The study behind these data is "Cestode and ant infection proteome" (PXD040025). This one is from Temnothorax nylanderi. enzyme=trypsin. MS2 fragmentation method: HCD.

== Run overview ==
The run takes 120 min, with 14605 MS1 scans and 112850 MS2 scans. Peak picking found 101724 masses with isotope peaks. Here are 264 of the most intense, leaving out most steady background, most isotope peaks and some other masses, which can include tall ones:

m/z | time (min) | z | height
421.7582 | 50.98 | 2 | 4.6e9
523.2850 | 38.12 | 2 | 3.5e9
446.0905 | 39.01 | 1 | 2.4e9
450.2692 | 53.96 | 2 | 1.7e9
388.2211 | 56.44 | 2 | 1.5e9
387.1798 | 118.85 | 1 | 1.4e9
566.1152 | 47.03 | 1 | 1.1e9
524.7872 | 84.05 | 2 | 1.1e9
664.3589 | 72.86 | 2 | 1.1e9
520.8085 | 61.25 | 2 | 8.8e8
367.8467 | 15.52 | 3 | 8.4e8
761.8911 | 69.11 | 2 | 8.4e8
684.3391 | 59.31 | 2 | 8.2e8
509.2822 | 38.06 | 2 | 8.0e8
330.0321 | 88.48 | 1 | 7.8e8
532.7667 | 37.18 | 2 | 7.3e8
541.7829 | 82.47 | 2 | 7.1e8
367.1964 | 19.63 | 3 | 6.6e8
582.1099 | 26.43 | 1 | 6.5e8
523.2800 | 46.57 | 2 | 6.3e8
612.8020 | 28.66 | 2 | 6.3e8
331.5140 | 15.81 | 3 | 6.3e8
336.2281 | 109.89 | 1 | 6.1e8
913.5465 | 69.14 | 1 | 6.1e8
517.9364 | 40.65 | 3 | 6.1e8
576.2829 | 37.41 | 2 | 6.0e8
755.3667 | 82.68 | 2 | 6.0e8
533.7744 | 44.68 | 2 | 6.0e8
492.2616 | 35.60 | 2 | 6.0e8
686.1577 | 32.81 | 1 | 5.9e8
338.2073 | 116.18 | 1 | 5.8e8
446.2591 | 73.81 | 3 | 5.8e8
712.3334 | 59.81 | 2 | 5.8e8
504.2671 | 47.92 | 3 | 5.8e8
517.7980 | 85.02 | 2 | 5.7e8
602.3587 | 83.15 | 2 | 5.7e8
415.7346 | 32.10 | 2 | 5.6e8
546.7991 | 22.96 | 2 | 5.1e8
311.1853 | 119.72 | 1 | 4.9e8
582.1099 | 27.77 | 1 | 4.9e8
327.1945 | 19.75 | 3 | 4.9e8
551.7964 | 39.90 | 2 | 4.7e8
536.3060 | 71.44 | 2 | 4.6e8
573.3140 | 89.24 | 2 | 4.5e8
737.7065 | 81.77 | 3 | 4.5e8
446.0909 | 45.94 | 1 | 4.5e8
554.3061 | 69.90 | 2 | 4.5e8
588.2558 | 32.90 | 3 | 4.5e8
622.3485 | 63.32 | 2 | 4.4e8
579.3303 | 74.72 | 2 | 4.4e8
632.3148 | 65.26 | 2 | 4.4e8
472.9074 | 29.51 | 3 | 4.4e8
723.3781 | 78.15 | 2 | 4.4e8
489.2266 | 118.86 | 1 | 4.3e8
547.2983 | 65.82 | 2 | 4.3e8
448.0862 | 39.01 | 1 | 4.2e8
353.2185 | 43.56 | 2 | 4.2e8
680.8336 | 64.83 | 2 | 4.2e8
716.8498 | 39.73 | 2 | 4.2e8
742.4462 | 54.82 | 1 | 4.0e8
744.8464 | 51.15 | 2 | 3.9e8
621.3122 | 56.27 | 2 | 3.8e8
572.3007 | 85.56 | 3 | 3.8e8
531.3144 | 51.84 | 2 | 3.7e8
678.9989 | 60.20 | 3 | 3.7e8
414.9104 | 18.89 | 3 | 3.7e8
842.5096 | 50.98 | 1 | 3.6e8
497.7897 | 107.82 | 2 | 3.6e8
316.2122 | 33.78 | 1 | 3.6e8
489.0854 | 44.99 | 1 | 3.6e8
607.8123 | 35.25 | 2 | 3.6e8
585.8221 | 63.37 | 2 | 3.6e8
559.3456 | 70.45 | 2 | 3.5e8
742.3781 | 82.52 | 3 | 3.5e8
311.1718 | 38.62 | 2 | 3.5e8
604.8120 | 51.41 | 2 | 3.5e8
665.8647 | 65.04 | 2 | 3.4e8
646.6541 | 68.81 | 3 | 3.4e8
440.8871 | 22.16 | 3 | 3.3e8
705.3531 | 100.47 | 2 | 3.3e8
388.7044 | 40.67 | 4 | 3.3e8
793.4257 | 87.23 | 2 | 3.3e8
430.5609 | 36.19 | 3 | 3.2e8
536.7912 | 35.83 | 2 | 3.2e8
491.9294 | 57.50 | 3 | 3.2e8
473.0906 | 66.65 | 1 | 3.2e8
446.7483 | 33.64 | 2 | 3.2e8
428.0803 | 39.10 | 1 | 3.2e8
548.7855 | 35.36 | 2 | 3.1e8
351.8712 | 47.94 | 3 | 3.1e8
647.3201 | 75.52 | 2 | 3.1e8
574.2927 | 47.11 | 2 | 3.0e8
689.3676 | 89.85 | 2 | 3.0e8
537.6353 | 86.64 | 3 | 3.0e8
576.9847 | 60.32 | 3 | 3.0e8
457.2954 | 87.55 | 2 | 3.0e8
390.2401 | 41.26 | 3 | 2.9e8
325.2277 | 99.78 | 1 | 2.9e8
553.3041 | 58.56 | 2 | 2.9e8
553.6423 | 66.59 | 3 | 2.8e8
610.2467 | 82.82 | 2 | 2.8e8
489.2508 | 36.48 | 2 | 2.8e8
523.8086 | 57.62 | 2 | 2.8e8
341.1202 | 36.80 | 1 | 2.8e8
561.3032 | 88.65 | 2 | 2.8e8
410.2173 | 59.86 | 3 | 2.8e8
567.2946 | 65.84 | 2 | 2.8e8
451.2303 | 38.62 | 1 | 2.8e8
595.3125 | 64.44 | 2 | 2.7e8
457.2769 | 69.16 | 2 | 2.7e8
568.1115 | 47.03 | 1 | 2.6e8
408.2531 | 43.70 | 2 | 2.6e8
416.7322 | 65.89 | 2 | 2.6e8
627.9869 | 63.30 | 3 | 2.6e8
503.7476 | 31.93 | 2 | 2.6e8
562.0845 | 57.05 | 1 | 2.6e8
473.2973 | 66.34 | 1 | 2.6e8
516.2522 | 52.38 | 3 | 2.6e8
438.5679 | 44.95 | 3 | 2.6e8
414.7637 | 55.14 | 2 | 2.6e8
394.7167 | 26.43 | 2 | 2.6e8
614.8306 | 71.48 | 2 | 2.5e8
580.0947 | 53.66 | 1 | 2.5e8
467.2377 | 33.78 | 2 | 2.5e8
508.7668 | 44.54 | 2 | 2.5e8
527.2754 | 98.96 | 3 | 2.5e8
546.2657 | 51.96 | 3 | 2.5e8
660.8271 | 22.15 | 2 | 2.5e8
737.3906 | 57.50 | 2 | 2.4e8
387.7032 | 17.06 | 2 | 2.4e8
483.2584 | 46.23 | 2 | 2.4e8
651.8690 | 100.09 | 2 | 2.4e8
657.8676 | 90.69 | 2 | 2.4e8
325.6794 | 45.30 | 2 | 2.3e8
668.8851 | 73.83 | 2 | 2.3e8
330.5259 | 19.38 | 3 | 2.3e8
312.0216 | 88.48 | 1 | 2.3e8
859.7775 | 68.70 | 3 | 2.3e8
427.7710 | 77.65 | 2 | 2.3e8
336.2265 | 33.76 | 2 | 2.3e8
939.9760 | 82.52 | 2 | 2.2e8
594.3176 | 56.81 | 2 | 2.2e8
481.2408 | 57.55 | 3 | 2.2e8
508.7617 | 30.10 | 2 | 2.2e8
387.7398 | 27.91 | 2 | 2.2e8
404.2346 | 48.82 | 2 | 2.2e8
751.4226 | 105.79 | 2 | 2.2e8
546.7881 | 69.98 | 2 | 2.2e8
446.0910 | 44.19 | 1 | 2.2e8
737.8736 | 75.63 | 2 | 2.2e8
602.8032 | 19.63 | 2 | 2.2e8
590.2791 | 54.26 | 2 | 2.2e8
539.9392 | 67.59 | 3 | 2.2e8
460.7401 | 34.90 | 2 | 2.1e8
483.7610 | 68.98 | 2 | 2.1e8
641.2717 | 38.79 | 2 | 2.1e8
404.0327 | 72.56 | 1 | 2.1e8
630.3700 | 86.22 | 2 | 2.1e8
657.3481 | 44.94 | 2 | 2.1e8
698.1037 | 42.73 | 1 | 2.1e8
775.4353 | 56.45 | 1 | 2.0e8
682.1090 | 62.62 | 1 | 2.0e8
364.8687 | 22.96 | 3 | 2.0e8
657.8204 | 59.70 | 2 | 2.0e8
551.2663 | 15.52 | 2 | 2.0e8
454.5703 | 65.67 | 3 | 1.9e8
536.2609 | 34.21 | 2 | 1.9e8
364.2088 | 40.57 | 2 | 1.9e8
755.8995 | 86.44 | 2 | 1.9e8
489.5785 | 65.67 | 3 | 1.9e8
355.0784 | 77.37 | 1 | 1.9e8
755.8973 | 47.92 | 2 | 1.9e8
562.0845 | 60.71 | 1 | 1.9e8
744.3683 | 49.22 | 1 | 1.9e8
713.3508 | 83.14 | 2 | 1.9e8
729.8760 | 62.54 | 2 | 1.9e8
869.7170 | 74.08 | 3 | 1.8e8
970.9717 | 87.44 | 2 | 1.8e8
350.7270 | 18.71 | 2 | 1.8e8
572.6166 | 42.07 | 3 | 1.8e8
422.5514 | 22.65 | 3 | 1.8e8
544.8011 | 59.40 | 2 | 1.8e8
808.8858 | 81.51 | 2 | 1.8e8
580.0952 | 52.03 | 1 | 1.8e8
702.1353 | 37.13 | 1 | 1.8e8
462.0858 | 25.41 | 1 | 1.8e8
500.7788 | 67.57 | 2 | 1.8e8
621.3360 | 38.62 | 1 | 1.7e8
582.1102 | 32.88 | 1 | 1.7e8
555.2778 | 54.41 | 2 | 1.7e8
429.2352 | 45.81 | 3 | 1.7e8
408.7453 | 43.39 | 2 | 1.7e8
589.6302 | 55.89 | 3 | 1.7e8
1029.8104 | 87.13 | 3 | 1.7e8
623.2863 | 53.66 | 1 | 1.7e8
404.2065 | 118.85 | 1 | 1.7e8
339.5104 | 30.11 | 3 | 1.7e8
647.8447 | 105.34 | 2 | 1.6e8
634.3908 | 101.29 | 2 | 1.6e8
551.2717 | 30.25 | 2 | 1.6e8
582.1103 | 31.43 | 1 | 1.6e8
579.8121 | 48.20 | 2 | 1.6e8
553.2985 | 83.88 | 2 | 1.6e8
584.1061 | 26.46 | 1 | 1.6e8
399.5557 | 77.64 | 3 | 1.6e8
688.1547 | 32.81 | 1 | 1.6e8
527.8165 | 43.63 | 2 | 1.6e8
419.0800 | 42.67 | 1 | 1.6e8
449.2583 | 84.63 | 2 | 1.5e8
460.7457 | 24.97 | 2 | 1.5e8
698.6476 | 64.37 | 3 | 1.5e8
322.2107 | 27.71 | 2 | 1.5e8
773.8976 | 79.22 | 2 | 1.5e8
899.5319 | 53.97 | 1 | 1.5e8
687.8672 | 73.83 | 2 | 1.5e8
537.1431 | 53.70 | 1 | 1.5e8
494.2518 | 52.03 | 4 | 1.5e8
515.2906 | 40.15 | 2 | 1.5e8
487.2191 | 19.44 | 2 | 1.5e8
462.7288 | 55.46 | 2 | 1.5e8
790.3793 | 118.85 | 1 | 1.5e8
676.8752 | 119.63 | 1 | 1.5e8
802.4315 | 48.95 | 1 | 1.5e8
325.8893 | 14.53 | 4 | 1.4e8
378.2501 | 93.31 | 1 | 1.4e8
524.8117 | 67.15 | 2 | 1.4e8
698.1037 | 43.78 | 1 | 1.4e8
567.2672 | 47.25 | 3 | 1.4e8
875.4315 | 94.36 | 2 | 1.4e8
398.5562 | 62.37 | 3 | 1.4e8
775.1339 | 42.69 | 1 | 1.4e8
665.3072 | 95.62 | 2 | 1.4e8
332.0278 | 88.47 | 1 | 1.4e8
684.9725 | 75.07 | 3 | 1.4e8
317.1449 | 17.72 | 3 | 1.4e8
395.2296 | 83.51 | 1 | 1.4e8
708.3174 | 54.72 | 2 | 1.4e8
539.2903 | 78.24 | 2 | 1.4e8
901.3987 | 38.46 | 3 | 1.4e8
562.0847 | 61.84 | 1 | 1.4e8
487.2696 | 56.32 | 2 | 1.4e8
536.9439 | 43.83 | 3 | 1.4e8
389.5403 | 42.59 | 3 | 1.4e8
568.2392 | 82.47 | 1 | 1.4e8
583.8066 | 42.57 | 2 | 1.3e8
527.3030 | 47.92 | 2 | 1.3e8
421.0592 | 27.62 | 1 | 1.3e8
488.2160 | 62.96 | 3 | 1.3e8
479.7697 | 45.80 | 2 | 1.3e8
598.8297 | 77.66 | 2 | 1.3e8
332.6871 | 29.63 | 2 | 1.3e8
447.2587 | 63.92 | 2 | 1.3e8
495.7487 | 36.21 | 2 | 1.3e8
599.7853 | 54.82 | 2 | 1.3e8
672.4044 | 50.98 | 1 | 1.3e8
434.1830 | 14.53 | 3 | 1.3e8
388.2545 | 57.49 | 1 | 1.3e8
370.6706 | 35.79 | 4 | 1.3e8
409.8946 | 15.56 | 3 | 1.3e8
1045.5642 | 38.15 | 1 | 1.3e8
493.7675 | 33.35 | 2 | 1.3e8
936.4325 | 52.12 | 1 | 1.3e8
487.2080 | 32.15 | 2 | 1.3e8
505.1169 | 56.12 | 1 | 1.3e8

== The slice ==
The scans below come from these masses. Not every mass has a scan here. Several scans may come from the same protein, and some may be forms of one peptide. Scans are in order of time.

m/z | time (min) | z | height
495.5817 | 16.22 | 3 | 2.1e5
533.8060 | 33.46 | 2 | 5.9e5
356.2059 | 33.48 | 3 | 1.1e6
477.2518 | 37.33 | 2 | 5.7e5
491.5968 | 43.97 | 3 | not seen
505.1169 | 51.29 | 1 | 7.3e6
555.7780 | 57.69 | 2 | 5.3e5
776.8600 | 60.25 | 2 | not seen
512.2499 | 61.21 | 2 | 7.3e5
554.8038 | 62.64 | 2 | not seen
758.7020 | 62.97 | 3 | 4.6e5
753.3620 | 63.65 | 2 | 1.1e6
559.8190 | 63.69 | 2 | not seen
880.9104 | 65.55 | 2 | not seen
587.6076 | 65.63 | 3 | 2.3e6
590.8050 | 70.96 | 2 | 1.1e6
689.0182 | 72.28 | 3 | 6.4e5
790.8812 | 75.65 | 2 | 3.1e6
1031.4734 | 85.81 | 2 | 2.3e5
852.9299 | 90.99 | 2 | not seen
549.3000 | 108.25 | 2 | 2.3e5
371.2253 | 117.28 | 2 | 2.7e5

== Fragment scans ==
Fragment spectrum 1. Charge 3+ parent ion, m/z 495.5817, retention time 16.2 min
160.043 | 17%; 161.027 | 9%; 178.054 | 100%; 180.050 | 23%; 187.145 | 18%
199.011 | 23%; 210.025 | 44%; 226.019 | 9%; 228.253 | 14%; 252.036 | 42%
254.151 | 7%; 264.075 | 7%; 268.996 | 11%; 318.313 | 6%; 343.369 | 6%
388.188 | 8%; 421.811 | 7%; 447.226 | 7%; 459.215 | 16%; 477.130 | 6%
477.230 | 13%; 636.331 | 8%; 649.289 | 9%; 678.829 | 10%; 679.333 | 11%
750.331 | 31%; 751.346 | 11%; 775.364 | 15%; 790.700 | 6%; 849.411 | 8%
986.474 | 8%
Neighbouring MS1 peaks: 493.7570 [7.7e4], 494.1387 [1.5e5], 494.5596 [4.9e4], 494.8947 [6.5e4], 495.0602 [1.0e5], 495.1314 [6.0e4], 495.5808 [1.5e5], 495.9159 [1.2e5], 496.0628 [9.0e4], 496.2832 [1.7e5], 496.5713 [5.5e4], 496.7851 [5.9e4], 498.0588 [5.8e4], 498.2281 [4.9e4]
Ion assignments: y4 447.226, b5 636.331, y6 649.289, y12(2+) 678.829, y12(2+) iso1 679.333, y7 750.331, y8 849.411, y9 986.474
Peptide: KPLC[Carbamidomethyl]HVTSDNTGR
P(correct): 99%

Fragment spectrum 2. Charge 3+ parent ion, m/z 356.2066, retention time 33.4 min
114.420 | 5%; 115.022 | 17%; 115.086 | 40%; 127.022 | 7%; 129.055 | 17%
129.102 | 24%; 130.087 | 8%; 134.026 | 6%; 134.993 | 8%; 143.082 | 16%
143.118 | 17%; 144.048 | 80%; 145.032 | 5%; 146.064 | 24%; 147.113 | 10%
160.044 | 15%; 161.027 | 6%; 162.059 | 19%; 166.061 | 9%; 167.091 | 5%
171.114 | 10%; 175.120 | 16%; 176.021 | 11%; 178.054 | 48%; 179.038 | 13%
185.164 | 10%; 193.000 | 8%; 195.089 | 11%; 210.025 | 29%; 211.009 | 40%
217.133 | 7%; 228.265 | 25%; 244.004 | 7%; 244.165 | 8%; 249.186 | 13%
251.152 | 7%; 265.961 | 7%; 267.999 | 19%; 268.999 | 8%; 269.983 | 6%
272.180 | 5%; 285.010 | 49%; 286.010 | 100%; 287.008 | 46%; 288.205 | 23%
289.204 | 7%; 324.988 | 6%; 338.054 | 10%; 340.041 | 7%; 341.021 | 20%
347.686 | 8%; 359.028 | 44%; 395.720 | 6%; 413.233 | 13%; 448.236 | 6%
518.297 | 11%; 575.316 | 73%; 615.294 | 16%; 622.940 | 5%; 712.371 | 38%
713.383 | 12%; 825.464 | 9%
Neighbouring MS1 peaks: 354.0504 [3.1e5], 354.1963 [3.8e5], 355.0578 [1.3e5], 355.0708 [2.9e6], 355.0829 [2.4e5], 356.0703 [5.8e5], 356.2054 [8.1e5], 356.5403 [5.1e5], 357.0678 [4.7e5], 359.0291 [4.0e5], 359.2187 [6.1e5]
Ion assignments: a2 115.086, b2 143.082, y1 175.120, y2 288.205, y6-H2O(2+) 347.686, y7(2+) 413.233, y4 518.297, y5 575.316, y6 712.371, y7 825.464
Peptide: AAVIHGTELR
P(correct): 99%

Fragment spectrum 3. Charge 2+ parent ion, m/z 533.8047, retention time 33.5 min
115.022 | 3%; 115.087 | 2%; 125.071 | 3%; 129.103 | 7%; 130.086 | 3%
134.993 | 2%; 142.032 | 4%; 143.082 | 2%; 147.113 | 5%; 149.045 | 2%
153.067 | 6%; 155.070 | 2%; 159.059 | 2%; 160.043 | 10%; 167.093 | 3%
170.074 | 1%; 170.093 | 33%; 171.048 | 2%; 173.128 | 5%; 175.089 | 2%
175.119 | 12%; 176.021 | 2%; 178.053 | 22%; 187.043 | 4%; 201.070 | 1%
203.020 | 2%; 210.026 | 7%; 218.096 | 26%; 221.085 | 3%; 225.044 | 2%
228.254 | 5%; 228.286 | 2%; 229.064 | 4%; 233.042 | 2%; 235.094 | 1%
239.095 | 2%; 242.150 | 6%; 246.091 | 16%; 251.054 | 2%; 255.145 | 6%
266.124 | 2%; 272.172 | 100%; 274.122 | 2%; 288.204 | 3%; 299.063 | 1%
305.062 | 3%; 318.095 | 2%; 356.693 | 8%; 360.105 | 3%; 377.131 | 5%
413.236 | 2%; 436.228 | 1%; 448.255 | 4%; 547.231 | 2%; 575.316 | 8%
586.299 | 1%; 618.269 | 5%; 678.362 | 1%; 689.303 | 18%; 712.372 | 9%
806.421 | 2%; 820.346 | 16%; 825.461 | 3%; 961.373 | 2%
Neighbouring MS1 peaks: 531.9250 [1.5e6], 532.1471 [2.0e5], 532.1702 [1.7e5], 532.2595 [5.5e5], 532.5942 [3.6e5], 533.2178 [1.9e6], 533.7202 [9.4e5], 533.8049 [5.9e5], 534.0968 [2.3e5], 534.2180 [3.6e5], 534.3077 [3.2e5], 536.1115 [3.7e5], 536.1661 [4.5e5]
The same neutral mass as scan 2, at another charge and at about the same time. Shared peaks include that scan's b2, y1, y2, y5, y6, y7 and y7(2+).
Ion assignments: a2 115.087, b2-H2O 125.071, b2 143.082, y1 175.119, b3 242.150, y2 288.204, y6(2+) 356.693, y7(2+) 413.236, y5 575.316, y6 712.372, y7 825.461
Peptide: AAVIHGTELR
P(correct): 90%
Probable co-eluting peptide: NMMAAC[Carbamidomethyl]DPR/2 at m/z 533.22, with b2 246.091, y2 272.172, b3 377.131, y4 547.231, y5 618.269, y6 689.303, y7 820.346

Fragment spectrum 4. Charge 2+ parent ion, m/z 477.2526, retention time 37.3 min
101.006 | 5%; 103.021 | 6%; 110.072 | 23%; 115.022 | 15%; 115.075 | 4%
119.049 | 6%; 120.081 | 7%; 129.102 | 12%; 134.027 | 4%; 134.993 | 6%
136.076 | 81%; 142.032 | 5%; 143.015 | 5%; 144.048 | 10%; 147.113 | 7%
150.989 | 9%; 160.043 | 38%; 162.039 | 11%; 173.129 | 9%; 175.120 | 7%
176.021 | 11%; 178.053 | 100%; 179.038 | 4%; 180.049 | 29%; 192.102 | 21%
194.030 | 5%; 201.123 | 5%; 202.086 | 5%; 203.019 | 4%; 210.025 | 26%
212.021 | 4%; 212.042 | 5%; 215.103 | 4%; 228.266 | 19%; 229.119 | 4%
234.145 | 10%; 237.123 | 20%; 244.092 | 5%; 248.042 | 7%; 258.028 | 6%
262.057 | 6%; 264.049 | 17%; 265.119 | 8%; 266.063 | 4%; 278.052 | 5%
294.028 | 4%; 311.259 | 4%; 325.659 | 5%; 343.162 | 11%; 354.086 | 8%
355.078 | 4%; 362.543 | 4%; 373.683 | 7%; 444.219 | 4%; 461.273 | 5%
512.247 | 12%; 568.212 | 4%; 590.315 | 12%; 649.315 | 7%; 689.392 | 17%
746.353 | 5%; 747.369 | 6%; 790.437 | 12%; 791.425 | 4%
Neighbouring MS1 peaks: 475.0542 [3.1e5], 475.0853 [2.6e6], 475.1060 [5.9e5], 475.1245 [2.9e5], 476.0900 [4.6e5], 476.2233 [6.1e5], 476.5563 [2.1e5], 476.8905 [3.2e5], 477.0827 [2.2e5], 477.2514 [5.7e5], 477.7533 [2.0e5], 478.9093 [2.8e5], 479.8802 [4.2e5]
Ion assignments: y1-H2O 129.102, immonium Y 136.076, y1 147.113, y2 234.145, a2 237.123, b2 265.119, int(VEN) 343.162, y4 461.273, y5 590.315, y6 689.392, y7 790.437
Peptide: YTVENISK
P(correct): 99%

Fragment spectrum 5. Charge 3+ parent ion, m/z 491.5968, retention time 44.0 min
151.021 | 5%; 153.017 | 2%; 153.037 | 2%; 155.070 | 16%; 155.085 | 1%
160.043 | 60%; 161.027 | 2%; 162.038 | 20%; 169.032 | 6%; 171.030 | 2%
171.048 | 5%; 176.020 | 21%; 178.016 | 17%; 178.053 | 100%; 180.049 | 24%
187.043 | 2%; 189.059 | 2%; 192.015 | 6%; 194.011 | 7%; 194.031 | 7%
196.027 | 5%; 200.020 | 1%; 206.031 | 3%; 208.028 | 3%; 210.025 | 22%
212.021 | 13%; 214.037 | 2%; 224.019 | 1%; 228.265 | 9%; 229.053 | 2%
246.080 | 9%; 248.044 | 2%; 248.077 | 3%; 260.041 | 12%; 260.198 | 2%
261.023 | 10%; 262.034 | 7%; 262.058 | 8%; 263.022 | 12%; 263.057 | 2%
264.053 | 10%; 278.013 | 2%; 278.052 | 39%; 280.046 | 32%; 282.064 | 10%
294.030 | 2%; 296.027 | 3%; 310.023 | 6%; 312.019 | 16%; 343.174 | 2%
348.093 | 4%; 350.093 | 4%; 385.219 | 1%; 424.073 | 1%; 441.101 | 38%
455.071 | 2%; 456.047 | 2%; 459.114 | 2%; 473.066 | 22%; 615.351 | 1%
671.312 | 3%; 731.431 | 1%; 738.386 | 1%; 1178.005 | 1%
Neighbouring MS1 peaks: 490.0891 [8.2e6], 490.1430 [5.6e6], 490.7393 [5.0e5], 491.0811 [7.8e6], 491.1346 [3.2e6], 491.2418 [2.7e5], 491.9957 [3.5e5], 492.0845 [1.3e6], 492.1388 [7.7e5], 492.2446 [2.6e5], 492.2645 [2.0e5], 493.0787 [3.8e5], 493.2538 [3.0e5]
Ion assignments: y2 260.198, b3 385.219, b6 671.312, y7 731.431
Peptide: REVNGDASEAALLK
P(correct): 90%

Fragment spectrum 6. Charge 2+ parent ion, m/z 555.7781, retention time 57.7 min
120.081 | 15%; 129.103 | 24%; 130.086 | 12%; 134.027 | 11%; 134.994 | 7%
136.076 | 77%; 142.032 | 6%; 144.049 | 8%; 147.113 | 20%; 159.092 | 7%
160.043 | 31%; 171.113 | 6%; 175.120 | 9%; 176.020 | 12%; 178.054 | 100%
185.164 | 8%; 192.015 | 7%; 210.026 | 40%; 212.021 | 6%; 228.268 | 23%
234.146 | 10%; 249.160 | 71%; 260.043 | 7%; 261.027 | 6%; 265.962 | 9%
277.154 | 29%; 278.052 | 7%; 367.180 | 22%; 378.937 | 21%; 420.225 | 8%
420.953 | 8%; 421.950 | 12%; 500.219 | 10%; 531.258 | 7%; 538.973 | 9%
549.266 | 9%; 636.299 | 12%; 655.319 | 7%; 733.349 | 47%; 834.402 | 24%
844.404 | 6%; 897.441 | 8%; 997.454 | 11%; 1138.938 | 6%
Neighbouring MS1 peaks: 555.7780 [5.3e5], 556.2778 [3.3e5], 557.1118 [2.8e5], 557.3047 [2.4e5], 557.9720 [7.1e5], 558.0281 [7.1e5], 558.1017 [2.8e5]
Ion assignments: y1-H2O 129.103, y1-NH3 130.086, immonium Y 136.076, y1 147.113, immonium W 159.092, y2 234.146, a2 249.160, b2 277.154, y6(2+) 367.180, y3 420.225, y4-H2O 531.258, y4 549.266, y5 636.299, y6 733.349, y7 834.402, y8 997.454
Peptide: LYTPSEWSK
P(correct): 99%

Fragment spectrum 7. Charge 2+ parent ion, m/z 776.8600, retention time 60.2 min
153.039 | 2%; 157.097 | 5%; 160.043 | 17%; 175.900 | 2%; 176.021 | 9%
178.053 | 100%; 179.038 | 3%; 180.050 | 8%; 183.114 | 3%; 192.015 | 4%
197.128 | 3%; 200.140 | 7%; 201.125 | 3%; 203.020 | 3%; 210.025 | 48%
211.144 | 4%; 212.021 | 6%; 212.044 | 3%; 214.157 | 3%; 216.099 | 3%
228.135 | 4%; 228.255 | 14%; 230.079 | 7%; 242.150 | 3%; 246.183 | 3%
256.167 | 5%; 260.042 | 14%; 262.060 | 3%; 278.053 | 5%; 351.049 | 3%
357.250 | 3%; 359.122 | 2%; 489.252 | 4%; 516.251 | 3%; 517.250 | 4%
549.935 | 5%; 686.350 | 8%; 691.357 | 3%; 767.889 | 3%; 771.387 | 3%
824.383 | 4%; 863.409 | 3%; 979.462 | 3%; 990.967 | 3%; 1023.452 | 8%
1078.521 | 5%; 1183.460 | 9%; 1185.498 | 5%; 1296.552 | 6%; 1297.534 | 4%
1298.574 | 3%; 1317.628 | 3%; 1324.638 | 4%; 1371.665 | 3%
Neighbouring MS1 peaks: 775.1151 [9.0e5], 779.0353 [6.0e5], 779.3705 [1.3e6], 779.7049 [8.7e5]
Ion assignments: b2 157.097, b3 256.167, y6 691.357, y8 863.409, y9 1023.452, y10 1183.460, y11 1296.552
Peptide: GVVIC[Carbamidomethyl]C[Carbamidomethyl]GDQTVMGR as its M+1 isotope
P(correct): 85%
Other possibilities: another sequence or form (confidence 15%)

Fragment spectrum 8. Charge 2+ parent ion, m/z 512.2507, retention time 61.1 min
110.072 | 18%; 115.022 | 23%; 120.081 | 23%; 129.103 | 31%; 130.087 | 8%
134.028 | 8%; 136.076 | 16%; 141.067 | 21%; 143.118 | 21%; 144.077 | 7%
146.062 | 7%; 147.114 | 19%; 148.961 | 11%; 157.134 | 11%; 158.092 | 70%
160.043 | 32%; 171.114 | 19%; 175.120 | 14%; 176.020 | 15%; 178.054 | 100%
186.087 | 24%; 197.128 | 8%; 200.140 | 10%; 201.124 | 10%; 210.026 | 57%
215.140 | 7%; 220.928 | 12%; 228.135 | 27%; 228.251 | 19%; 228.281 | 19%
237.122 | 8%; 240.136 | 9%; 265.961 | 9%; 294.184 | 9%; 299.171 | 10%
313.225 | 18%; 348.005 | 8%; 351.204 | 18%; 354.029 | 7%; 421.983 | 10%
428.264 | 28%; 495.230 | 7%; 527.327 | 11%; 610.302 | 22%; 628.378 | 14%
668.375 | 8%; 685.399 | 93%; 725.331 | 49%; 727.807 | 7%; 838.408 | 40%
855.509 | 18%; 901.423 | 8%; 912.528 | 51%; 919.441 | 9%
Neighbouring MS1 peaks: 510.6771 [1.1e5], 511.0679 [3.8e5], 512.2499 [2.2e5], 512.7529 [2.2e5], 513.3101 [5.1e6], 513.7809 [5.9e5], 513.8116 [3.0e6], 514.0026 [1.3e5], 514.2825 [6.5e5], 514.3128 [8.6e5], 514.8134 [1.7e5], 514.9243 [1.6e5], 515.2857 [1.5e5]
Ion assignments: immonium F 120.081, y1-H2O 129.103, y1-NH3 130.087, y1 147.114, a2 158.092, b2 186.087, y2 294.184, b3 299.171, y3 351.204, y5 610.302, y6 725.331, y7 838.408
Peptide: NALDVC[Carbamidomethyl]GFK
P(correct): 99%

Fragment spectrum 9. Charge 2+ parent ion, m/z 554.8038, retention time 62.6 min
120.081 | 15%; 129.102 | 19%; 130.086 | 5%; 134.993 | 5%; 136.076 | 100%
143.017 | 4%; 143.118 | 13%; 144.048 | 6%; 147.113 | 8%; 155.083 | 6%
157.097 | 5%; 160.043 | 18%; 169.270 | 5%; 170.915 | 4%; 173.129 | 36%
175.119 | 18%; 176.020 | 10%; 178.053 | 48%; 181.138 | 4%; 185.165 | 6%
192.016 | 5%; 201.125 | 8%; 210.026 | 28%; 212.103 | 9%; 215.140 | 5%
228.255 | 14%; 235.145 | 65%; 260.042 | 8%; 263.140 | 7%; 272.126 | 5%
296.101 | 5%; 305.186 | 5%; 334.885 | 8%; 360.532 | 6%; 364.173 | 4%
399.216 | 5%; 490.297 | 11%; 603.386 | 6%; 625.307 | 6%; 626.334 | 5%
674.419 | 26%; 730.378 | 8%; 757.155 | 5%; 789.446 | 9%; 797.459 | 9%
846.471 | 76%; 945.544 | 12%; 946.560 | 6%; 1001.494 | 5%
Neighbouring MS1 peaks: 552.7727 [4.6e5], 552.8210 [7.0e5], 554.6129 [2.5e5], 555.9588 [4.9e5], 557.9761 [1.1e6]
Ion assignments: int(VG-CO) 129.102, immonium Y 136.076, int(VG) 157.097, y1 175.119, int(IT) 215.140, a2 235.145, b2 263.140, int(VGD) 272.126, y4 490.297, y5 603.386, y6 674.419, y7 789.446, y8 846.471, y9 945.544
Peptide: YVGDAITLTR
P(correct): 99%

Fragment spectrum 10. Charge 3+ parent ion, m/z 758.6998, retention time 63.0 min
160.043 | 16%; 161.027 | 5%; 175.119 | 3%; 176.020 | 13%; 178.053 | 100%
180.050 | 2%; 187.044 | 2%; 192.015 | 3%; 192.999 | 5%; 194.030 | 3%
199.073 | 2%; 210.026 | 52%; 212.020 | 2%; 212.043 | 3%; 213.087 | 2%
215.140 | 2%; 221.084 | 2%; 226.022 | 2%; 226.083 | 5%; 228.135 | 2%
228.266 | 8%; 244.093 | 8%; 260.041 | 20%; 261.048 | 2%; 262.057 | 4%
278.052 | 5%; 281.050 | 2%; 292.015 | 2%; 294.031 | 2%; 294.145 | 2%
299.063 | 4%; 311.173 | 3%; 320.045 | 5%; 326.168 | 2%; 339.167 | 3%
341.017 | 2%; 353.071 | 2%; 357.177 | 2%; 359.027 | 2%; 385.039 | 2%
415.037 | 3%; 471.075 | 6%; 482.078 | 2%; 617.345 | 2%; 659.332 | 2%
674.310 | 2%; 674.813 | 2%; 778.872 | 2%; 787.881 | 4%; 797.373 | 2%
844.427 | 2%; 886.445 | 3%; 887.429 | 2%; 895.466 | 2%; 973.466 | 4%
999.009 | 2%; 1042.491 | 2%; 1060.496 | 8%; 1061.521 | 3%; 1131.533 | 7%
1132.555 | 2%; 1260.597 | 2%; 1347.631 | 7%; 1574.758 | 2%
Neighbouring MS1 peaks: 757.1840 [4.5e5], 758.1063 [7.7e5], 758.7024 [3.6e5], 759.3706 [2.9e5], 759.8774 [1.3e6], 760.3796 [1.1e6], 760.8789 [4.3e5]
Ion assignments: y1 175.119, b2-H2O 226.083, b2 244.093, b3-H2O 339.167, b3 357.177, y13(2+) 674.310, y13(2+) iso1 674.813, y16-H2O(2+) 778.872, y16(2+) 787.881, b8-NH3 797.373, y17(2+) 844.427, y8 886.445, y9 973.466, y10-H2O 1042.491, y10 1060.496, y11 1131.533, y12 1260.597, y13 1347.631, y16 1574.758
Peptide: ENLETLGGISEASSEGTTHSVR
P(correct): 99%

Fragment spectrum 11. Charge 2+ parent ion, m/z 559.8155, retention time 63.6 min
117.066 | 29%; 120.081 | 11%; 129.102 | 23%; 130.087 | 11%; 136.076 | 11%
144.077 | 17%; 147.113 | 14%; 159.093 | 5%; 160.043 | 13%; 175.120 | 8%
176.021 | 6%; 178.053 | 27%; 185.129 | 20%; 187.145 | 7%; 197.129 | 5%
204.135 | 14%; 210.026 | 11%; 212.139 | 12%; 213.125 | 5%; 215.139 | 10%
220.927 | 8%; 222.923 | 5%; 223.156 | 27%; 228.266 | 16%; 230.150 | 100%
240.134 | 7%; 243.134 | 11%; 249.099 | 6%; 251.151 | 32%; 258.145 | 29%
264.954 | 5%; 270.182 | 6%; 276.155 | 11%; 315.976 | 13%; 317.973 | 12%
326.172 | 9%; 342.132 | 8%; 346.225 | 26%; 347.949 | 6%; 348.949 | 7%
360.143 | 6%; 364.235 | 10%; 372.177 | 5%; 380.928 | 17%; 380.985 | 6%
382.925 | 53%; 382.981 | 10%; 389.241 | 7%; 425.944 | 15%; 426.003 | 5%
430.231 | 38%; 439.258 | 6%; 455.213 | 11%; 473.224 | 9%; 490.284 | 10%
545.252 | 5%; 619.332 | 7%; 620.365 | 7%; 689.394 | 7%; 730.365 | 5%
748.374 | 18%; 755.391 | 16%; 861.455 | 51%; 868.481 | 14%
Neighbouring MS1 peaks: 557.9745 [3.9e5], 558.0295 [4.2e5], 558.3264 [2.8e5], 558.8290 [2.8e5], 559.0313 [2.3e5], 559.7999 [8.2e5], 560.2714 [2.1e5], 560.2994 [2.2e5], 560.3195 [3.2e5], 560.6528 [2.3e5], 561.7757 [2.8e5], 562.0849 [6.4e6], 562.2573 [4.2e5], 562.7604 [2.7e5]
Ion assignments: y1-H2O 129.102, y1-NH3 130.087, y1 147.113, y2 204.135, a2 223.156, b2 251.151, int(PID) 326.172, int(DPE) 342.132, b3-H2O 346.225, b3 364.235, y4 430.231, int(LPID) 439.258, int(IDPE) 455.213, y5 545.252, b6 689.394, y7 755.391, y8 868.481
Peptide: HLLPIDPEGK
P(correct): 99%

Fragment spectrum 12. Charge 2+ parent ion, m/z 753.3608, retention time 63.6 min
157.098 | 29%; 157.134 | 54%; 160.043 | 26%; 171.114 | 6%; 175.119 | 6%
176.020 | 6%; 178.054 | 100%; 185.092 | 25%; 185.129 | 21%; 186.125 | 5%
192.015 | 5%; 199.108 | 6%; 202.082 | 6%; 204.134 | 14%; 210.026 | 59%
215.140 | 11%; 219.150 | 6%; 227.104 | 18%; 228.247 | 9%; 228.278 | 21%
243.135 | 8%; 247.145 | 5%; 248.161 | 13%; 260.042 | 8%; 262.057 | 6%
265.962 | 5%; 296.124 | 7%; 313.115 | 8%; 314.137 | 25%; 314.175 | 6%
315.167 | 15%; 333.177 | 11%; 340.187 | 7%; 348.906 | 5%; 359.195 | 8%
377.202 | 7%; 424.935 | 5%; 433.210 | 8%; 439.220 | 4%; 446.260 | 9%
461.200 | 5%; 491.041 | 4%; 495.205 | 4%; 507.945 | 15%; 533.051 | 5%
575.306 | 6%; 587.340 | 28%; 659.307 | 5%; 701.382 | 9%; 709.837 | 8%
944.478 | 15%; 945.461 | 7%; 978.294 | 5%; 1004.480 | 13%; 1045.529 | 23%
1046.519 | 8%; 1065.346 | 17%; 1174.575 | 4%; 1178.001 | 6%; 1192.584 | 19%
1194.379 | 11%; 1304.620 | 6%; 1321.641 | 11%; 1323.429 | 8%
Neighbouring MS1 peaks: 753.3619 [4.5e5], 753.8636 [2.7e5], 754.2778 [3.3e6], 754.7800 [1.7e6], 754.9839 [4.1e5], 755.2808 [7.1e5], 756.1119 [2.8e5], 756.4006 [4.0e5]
Ion assignments: a2 157.098, b2 185.092, y2 248.161, b3-H2O 296.124, b3 314.137, int(PLE) 340.187, y3-H2O 359.195, y3 377.202, a4 433.210, b4 461.200, y5 587.340, y6 701.382, y12(2+) 709.837, y8 944.478, y9 1045.529, y10-H2O 1174.575, y10 1192.584, y11-NH3 1304.620, y11 1321.641
Peptide: SPEFTNENPLETK
P(correct): 99%

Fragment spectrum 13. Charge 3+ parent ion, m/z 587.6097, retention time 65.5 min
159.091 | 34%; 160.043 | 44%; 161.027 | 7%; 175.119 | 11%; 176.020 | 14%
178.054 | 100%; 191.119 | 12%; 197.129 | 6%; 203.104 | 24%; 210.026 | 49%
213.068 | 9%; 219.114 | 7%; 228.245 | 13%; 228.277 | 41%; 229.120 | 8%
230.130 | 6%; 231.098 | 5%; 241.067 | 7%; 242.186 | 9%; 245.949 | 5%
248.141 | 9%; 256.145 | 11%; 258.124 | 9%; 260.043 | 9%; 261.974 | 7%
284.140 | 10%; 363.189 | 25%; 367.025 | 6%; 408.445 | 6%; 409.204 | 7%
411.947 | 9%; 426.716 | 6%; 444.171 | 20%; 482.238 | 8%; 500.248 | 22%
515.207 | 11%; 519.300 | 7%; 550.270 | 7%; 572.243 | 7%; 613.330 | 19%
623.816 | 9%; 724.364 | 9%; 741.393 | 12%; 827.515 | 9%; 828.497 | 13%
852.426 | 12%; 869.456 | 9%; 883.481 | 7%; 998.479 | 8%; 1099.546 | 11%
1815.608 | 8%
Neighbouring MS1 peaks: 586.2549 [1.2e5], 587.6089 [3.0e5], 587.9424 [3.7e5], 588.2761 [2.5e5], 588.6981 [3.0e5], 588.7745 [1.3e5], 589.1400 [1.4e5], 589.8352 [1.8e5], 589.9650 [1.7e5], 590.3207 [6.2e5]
Ion assignments: immonium W 159.091, y3 363.189, y7-NH3(2+) 426.716, b3 444.171, y4-H2O 482.238, y4 500.248, b4 515.207, y9(2+) 550.270, y5 613.330, y10(2+) 623.816, y6-NH3 724.364, y6 741.393, y7-NH3 852.426, y7 869.456, y8 998.479, y9 1099.546
Peptide: C[Carbamidomethyl]PWAFTEQQLHSEK
P(correct): 99%

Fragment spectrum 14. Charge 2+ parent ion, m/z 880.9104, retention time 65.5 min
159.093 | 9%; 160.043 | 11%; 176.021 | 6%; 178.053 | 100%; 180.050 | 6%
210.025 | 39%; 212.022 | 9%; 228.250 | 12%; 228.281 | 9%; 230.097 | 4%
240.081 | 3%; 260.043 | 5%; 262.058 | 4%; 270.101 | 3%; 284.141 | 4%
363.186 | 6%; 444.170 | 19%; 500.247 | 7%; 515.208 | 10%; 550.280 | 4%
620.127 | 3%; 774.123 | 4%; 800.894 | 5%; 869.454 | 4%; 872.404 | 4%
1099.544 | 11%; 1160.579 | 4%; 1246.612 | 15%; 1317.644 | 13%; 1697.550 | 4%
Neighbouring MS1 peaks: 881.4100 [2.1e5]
The same neutral mass as scan 13, at another charge and at about the same time. The peaks in common include scan 13's b3, b4, y3, y4, y7, y9 and y9(2+).
Ion assignments: immonium W 159.093, a2 230.097, b2-H2O 240.081, y3 363.186, b3 444.170, y4 500.247, b4 515.208, y9(2+) 550.280, y13(2+) 800.894, y7 869.454, prec-NH3(2+) 872.404, y9 1099.544, y10 1246.612, y11 1317.644
Peptide: C[Carbamidomethyl]PWAFTEQQLHSEK
P(correct): 99%

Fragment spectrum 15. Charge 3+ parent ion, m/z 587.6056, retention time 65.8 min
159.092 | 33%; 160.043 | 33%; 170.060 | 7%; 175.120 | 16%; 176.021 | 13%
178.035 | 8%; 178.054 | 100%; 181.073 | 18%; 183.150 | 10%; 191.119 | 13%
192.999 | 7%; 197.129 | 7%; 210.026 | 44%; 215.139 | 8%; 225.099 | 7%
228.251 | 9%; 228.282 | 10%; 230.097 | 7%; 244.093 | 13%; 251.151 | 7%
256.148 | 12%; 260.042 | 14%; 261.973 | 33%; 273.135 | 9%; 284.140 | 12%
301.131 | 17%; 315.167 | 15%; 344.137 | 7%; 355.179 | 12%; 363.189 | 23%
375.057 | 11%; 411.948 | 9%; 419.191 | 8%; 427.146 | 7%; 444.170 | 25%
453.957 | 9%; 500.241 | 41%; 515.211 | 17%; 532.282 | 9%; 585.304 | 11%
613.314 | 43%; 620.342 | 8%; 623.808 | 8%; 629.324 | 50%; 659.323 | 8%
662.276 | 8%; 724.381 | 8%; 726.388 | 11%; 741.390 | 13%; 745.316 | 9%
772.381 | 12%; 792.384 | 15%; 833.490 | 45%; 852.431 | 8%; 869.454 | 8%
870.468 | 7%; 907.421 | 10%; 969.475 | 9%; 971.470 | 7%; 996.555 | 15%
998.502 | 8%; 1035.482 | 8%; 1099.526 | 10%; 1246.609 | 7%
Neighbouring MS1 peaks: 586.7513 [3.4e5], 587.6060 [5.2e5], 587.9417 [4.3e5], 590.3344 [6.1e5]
The same neutral mass as scan 14, at another charge and at about the same time. The peaks in common include scan 14's b3, b4, y3, y4, y7, y9 and y10.
Ion assignments: immonium W 159.092, a2 230.097, int(PWA) 355.179, y3 363.189, b3 444.170, y4 500.241, b4 515.211, y10(2+) 623.808, y11(2+) 659.323, b5 662.276, y6 741.390, b6-H2O 745.316, y13-NH3(2+) 792.384, y7-NH3 852.431, y7 869.454, y8 998.502, y9 1099.526, y10 1246.609
Peptide: C[Carbamidomethyl]PWAFTEQQLHSEK
P(correct): 99%

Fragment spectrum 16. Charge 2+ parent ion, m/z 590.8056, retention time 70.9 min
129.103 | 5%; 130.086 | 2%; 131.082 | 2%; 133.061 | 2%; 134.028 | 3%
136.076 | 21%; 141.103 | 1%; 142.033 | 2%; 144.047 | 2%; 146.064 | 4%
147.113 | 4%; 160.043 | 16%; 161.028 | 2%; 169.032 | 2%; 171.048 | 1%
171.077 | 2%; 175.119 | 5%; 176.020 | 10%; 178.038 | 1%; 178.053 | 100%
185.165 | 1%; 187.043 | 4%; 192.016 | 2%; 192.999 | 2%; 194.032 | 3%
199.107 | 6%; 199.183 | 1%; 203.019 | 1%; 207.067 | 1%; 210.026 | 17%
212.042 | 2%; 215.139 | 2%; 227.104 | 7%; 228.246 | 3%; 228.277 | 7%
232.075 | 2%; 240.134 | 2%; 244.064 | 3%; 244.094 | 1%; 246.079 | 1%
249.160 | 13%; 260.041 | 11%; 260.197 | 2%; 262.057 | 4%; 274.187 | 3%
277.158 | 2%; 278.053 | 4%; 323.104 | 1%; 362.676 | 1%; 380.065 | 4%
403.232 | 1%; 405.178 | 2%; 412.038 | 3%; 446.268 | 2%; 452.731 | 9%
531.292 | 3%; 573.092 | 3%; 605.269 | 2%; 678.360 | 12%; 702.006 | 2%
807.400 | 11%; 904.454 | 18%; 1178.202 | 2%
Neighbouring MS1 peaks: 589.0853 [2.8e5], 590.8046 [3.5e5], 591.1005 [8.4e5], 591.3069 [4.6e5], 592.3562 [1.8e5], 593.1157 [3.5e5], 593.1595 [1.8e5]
Ion assignments: immonium Y 136.076, y1 175.119, a2 249.160, y2 274.187, b2 277.158, y3 403.232, int(EFQ) 405.178, y7(2+) 452.731, y4 531.292, y5 678.360, y6 807.400, y7 904.454
Peptide: YLPEFQEVR
P(correct): 99%

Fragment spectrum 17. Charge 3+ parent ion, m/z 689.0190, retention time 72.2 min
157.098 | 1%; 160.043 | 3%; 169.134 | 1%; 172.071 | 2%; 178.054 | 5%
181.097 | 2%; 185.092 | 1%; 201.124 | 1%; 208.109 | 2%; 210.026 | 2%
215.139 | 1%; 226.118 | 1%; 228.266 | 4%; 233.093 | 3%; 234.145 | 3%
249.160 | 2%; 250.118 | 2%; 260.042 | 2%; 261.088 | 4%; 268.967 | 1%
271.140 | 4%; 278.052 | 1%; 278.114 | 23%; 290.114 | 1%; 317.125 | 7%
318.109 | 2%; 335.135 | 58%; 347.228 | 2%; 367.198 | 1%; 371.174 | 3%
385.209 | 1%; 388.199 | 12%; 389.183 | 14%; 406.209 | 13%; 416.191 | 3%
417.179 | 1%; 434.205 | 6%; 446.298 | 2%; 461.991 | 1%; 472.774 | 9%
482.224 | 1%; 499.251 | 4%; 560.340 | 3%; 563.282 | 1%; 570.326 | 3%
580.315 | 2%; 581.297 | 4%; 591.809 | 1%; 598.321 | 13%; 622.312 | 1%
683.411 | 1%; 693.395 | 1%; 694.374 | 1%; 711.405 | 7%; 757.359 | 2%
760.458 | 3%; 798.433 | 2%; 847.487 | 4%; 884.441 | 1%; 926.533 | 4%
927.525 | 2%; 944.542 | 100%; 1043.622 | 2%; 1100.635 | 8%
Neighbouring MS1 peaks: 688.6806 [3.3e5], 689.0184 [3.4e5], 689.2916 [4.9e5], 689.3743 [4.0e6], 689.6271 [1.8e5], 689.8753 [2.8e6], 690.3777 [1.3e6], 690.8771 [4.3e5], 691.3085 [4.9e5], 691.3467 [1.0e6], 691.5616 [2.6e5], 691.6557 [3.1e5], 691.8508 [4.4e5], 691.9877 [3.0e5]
Ion assignments: b2 201.124, y11(2+) 591.809, y14(2+) 757.359
Peptide: LSPGPVDDTPLDHLNTSGTK as its M+1 isotope
P(correct): 50%
Other possibilities: another sequence or form (confidence 50%)

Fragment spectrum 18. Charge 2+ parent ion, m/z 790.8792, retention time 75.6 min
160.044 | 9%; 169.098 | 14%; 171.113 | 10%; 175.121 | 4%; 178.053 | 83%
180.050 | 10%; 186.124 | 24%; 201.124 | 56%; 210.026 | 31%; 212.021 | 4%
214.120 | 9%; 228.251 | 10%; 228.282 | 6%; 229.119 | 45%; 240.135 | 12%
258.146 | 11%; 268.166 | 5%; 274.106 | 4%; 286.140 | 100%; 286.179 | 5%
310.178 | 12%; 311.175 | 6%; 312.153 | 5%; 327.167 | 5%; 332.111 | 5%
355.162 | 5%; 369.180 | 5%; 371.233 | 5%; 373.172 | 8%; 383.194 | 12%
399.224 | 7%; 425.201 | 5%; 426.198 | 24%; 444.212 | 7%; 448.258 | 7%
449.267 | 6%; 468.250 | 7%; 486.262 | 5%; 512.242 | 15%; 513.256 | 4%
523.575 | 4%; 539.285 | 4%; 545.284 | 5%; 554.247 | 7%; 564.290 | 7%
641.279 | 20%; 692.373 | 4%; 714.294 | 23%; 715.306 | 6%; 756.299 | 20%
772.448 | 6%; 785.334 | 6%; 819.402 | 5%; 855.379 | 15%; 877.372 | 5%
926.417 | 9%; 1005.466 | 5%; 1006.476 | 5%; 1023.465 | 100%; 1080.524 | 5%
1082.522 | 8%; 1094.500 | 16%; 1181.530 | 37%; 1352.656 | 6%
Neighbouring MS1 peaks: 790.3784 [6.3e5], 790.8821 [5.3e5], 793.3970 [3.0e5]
Ion assignments: int(AP) 169.098, int(LG) 171.113, a2 201.124, b2 229.119, int(APA) 240.135, a3 258.146, int(PAV) 268.166, b3 286.140, y2 310.178, int(SAPA) 327.167, int(DSE) 332.111, a4 371.233, int(AVDS) 373.172, int(PAVD) 383.194, b4 399.224, y3 425.201, b5-H2O 468.250, b5 486.262, y9(2+) 512.242, b6-H2O 539.285, y4 554.247, y5 641.279, y6 756.299, y7 855.379, y8 926.417, y9-H2O 1005.466, y9-H2O iso1 1006.476, y9 1023.465, y10 1094.500, y11 1181.530
Peptide: DLGLSAPAVDSEDYK as its M+1 isotope
P(correct): 99%

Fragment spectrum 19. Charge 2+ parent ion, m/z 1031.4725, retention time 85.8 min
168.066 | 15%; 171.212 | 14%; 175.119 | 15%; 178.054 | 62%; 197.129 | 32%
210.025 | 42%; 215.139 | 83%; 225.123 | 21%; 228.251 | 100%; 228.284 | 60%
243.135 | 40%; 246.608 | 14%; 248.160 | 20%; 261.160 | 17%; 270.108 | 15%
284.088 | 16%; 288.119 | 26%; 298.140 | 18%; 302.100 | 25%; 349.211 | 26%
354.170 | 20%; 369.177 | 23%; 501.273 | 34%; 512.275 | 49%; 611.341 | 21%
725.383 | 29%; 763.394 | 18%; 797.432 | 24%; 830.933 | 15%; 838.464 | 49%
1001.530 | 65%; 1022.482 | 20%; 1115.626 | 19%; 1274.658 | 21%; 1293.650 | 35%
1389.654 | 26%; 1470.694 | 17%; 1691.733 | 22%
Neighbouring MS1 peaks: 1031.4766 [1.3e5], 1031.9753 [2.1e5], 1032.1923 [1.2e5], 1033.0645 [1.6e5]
Ion assignments: a2 215.139, b2-H2O 225.123, b2 243.135, y2 248.160, int(EGD-H2O) 284.088, int(EGD) 302.100, y3 349.211, b3-H2O 354.170, y8(2+) 501.273, y4 512.275, y5 611.341, y6 725.383, y7 838.464, y8 1001.530, prec-H2O(2+) 1022.482, y10 1274.658, y11 1389.654
Peptide: EIEGDEDC[Carbamidomethyl]LYLNVYTTK
P(correct): 99%

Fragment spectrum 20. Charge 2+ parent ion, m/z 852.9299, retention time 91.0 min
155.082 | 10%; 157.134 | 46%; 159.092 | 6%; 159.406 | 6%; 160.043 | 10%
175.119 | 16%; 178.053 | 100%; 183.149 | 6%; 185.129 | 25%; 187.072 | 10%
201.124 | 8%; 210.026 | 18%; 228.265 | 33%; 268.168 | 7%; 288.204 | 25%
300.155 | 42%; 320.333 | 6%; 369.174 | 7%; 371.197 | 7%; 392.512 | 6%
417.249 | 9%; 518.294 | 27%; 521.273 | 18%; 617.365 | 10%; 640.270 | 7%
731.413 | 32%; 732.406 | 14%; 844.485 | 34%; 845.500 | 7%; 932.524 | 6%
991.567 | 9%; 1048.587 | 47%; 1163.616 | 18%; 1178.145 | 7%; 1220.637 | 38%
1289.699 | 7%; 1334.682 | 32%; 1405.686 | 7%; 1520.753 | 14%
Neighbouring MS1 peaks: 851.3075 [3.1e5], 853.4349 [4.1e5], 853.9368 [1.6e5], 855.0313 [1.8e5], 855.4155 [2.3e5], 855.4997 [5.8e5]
Ion assignments: a2 157.134, y1 175.119, b2 185.129, int(DA) 187.072, int(VT) 201.124, y2 288.204, b3 300.155, b4 371.197, y3 417.249, y4 518.294, y5 617.365, b7-NH3 640.270, y6 731.413, y7 844.485, y8 991.567, y9 1048.587, y10 1163.616, y11 1220.637, y12 1334.682, y13 1405.686, y14 1520.753
Peptide: AIDANGDGFINVTELR
P(correct): 99%

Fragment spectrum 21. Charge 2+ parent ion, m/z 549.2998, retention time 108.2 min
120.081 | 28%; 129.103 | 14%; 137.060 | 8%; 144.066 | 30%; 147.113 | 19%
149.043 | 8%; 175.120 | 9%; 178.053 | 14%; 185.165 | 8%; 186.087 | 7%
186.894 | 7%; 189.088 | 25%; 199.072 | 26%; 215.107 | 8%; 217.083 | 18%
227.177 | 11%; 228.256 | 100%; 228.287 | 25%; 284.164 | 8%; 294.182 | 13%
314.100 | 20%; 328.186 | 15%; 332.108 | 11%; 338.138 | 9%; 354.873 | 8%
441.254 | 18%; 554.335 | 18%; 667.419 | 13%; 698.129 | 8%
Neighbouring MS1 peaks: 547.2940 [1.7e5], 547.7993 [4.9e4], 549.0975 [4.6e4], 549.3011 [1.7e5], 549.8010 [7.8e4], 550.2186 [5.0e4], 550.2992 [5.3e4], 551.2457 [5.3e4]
Ion assignments: immonium F 120.081, y1-H2O 129.103, y1 147.113, a2 189.088, b2-H2O 199.072, b2 217.083, int(LL) 227.177, y2 294.182, b3-H2O 314.100, int(DVL) 328.186, b3 332.108, y3 441.254, y4 554.335, y5 667.419
Peptide: DTDVLLFFK
P(correct): 99%

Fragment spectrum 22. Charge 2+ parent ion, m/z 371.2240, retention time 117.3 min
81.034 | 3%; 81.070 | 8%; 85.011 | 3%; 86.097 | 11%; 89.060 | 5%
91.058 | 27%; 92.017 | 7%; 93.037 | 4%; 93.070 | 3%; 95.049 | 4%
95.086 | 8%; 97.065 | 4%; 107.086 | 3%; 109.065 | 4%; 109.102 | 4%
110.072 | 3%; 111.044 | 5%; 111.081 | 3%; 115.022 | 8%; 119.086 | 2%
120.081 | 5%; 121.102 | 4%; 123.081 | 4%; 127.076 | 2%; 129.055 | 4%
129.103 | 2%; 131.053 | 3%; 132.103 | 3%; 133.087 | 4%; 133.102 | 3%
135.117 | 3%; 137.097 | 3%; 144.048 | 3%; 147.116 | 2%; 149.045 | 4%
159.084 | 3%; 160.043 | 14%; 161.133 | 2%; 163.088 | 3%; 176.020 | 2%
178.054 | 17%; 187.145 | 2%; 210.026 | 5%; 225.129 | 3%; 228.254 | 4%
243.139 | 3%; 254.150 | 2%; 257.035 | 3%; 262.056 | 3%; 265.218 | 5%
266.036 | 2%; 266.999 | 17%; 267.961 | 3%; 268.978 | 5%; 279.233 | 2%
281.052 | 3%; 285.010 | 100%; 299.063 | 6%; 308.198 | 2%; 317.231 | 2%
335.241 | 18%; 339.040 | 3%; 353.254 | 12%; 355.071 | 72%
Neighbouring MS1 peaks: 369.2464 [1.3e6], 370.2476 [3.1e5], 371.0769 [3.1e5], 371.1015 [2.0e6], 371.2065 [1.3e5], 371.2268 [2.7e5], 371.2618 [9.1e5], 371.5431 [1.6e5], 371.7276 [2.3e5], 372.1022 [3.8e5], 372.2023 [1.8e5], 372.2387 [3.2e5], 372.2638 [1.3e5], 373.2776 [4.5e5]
Ion assignments: -
Peptide: unknown

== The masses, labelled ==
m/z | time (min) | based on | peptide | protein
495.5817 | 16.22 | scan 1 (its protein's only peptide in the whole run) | KPLC[Carbamidomethyl]HVTSDNTGR | Nodal modulator 3 (A0A6J1QMX6) (rests on one peptide)
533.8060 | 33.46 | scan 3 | AAVIHGTELR | Sodium/potassium-transporting ATPase subunit alpha (A0A6J1QSN2)
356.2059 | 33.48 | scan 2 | AAVIHGTELR | Sodium/potassium-transporting ATPase subunit alpha (A0A6J1QSN2)
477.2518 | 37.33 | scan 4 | YTVENISK | Ubiquitin carboxyl-terminal hydrolase 7 (A0A6J1R9D8)
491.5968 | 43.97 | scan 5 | REVNGDASEAALLK | Sodium/potassium-transporting ATPase subunit alpha (A0A6J1QSN2)
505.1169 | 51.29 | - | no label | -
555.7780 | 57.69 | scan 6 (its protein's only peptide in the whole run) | LYTPSEWSK | Kynurenine formamidase (A0A6J1R3S1) (rests on one peptide)
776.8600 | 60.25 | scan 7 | GVVIC[Carbamidomethyl]C[Carbamidomethyl]GDQTVMGR as its M+1 isotope | Sodium/potassium-transporting ATPase subunit alpha (A0A6J1QSN2)
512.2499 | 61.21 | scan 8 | NALDVC[Carbamidomethyl]GFK | Plastin-2 (A0A4S2KN84)
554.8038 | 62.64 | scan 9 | YVGDAITLTR | Uroporphyrinogen decarboxylase (A0A6J1QV99)
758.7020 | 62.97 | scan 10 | ENLETLGGISEASSEGTTHSVR | Plastin-2 (A0A4S2KN84)
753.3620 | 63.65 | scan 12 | SPEFTNENPLETK | Sodium/potassium-transporting ATPase subunit alpha (A0A6J1QSN2)
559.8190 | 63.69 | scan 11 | HLLPIDPEGK | Plastin-2 (A0A4S2KN84)
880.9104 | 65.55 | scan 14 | C[Carbamidomethyl]PWAFTEQQLHSEK | Carboxylic ester hydrolase (A0A6J1QY14)
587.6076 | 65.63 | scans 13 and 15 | C[Carbamidomethyl]PWAFTEQQLHSEK | Carboxylic ester hydrolase (A0A6J1QY14)
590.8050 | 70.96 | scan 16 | YLPEFQEVR | Uroporphyrinogen decarboxylase (A0A6J1QV99)
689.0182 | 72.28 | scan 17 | LSPGPVDDTPLDHLNTSGTK as its M+1 isotope (uncertain) | Ubiquitin carboxyl-terminal hydrolase 7 (A0A6J1R9D8), if the peptide is right
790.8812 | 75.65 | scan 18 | DLGLSAPAVDSEDYK as its M+1 isotope | Carboxylic ester hydrolase (A0A6J1QY14)
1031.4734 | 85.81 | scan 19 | EIEGDEDC[Carbamidomethyl]LYLNVYTTK | Carboxylic ester hydrolase (A0A6J1QY14)
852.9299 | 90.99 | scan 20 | AIDANGDGFINVTELR | Plastin-2 (A0A4S2KN84)
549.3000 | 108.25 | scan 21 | DTDVLLFFK | Ubiquitin carboxyl-terminal hydrolase 7 (A0A6J1R9D8)
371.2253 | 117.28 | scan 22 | no label | -

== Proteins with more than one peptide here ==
- Scans 2, 3, 5, 7 and 12: 4 peptides of Sodium/potassium-transporting ATPase subunit alpha (LOC112462429, A0A6J1QSN2, Temnothorax curvispinosus). These scans cover residues 246-258, 274-287, 463-476 and 680-689 of its 1041 residues.
- Scans 4 and 21: 2 peptides of Ubiquitin carboxyl-terminal hydrolase 7 (LOC112465956, A0A6J1R9D8, Temnothorax curvispinosus). These scans cover residues 216-223 and 826-834 of its 1247 residues. Scan 17 may belong here too.
- Scans 8, 10, 11 and 20: 4 peptides of Plastin-2 (DBV15_00749, A0A4S2KN84, Temnothorax longispinosus). These scans cover residues 17-41, 95-116 and 139-148 of its 632 residues.
- Scans 9 and 16: 2 peptides of Uroporphyrinogen decarboxylase (LOC112463580, A0A6J1QV99, Temnothorax curvispinosus). These scans cover residues 37-45 and 127-136 of its 356 residues.
- Scans 13, 14, 15, 18 and 19: 3 peptides of Carboxylic ester hydrolase (LOC112464691, A0A6J1QY14, Temnothorax curvispinosus). These scans cover residues 77-93, 220-233 and 459-473 of its 541 residues.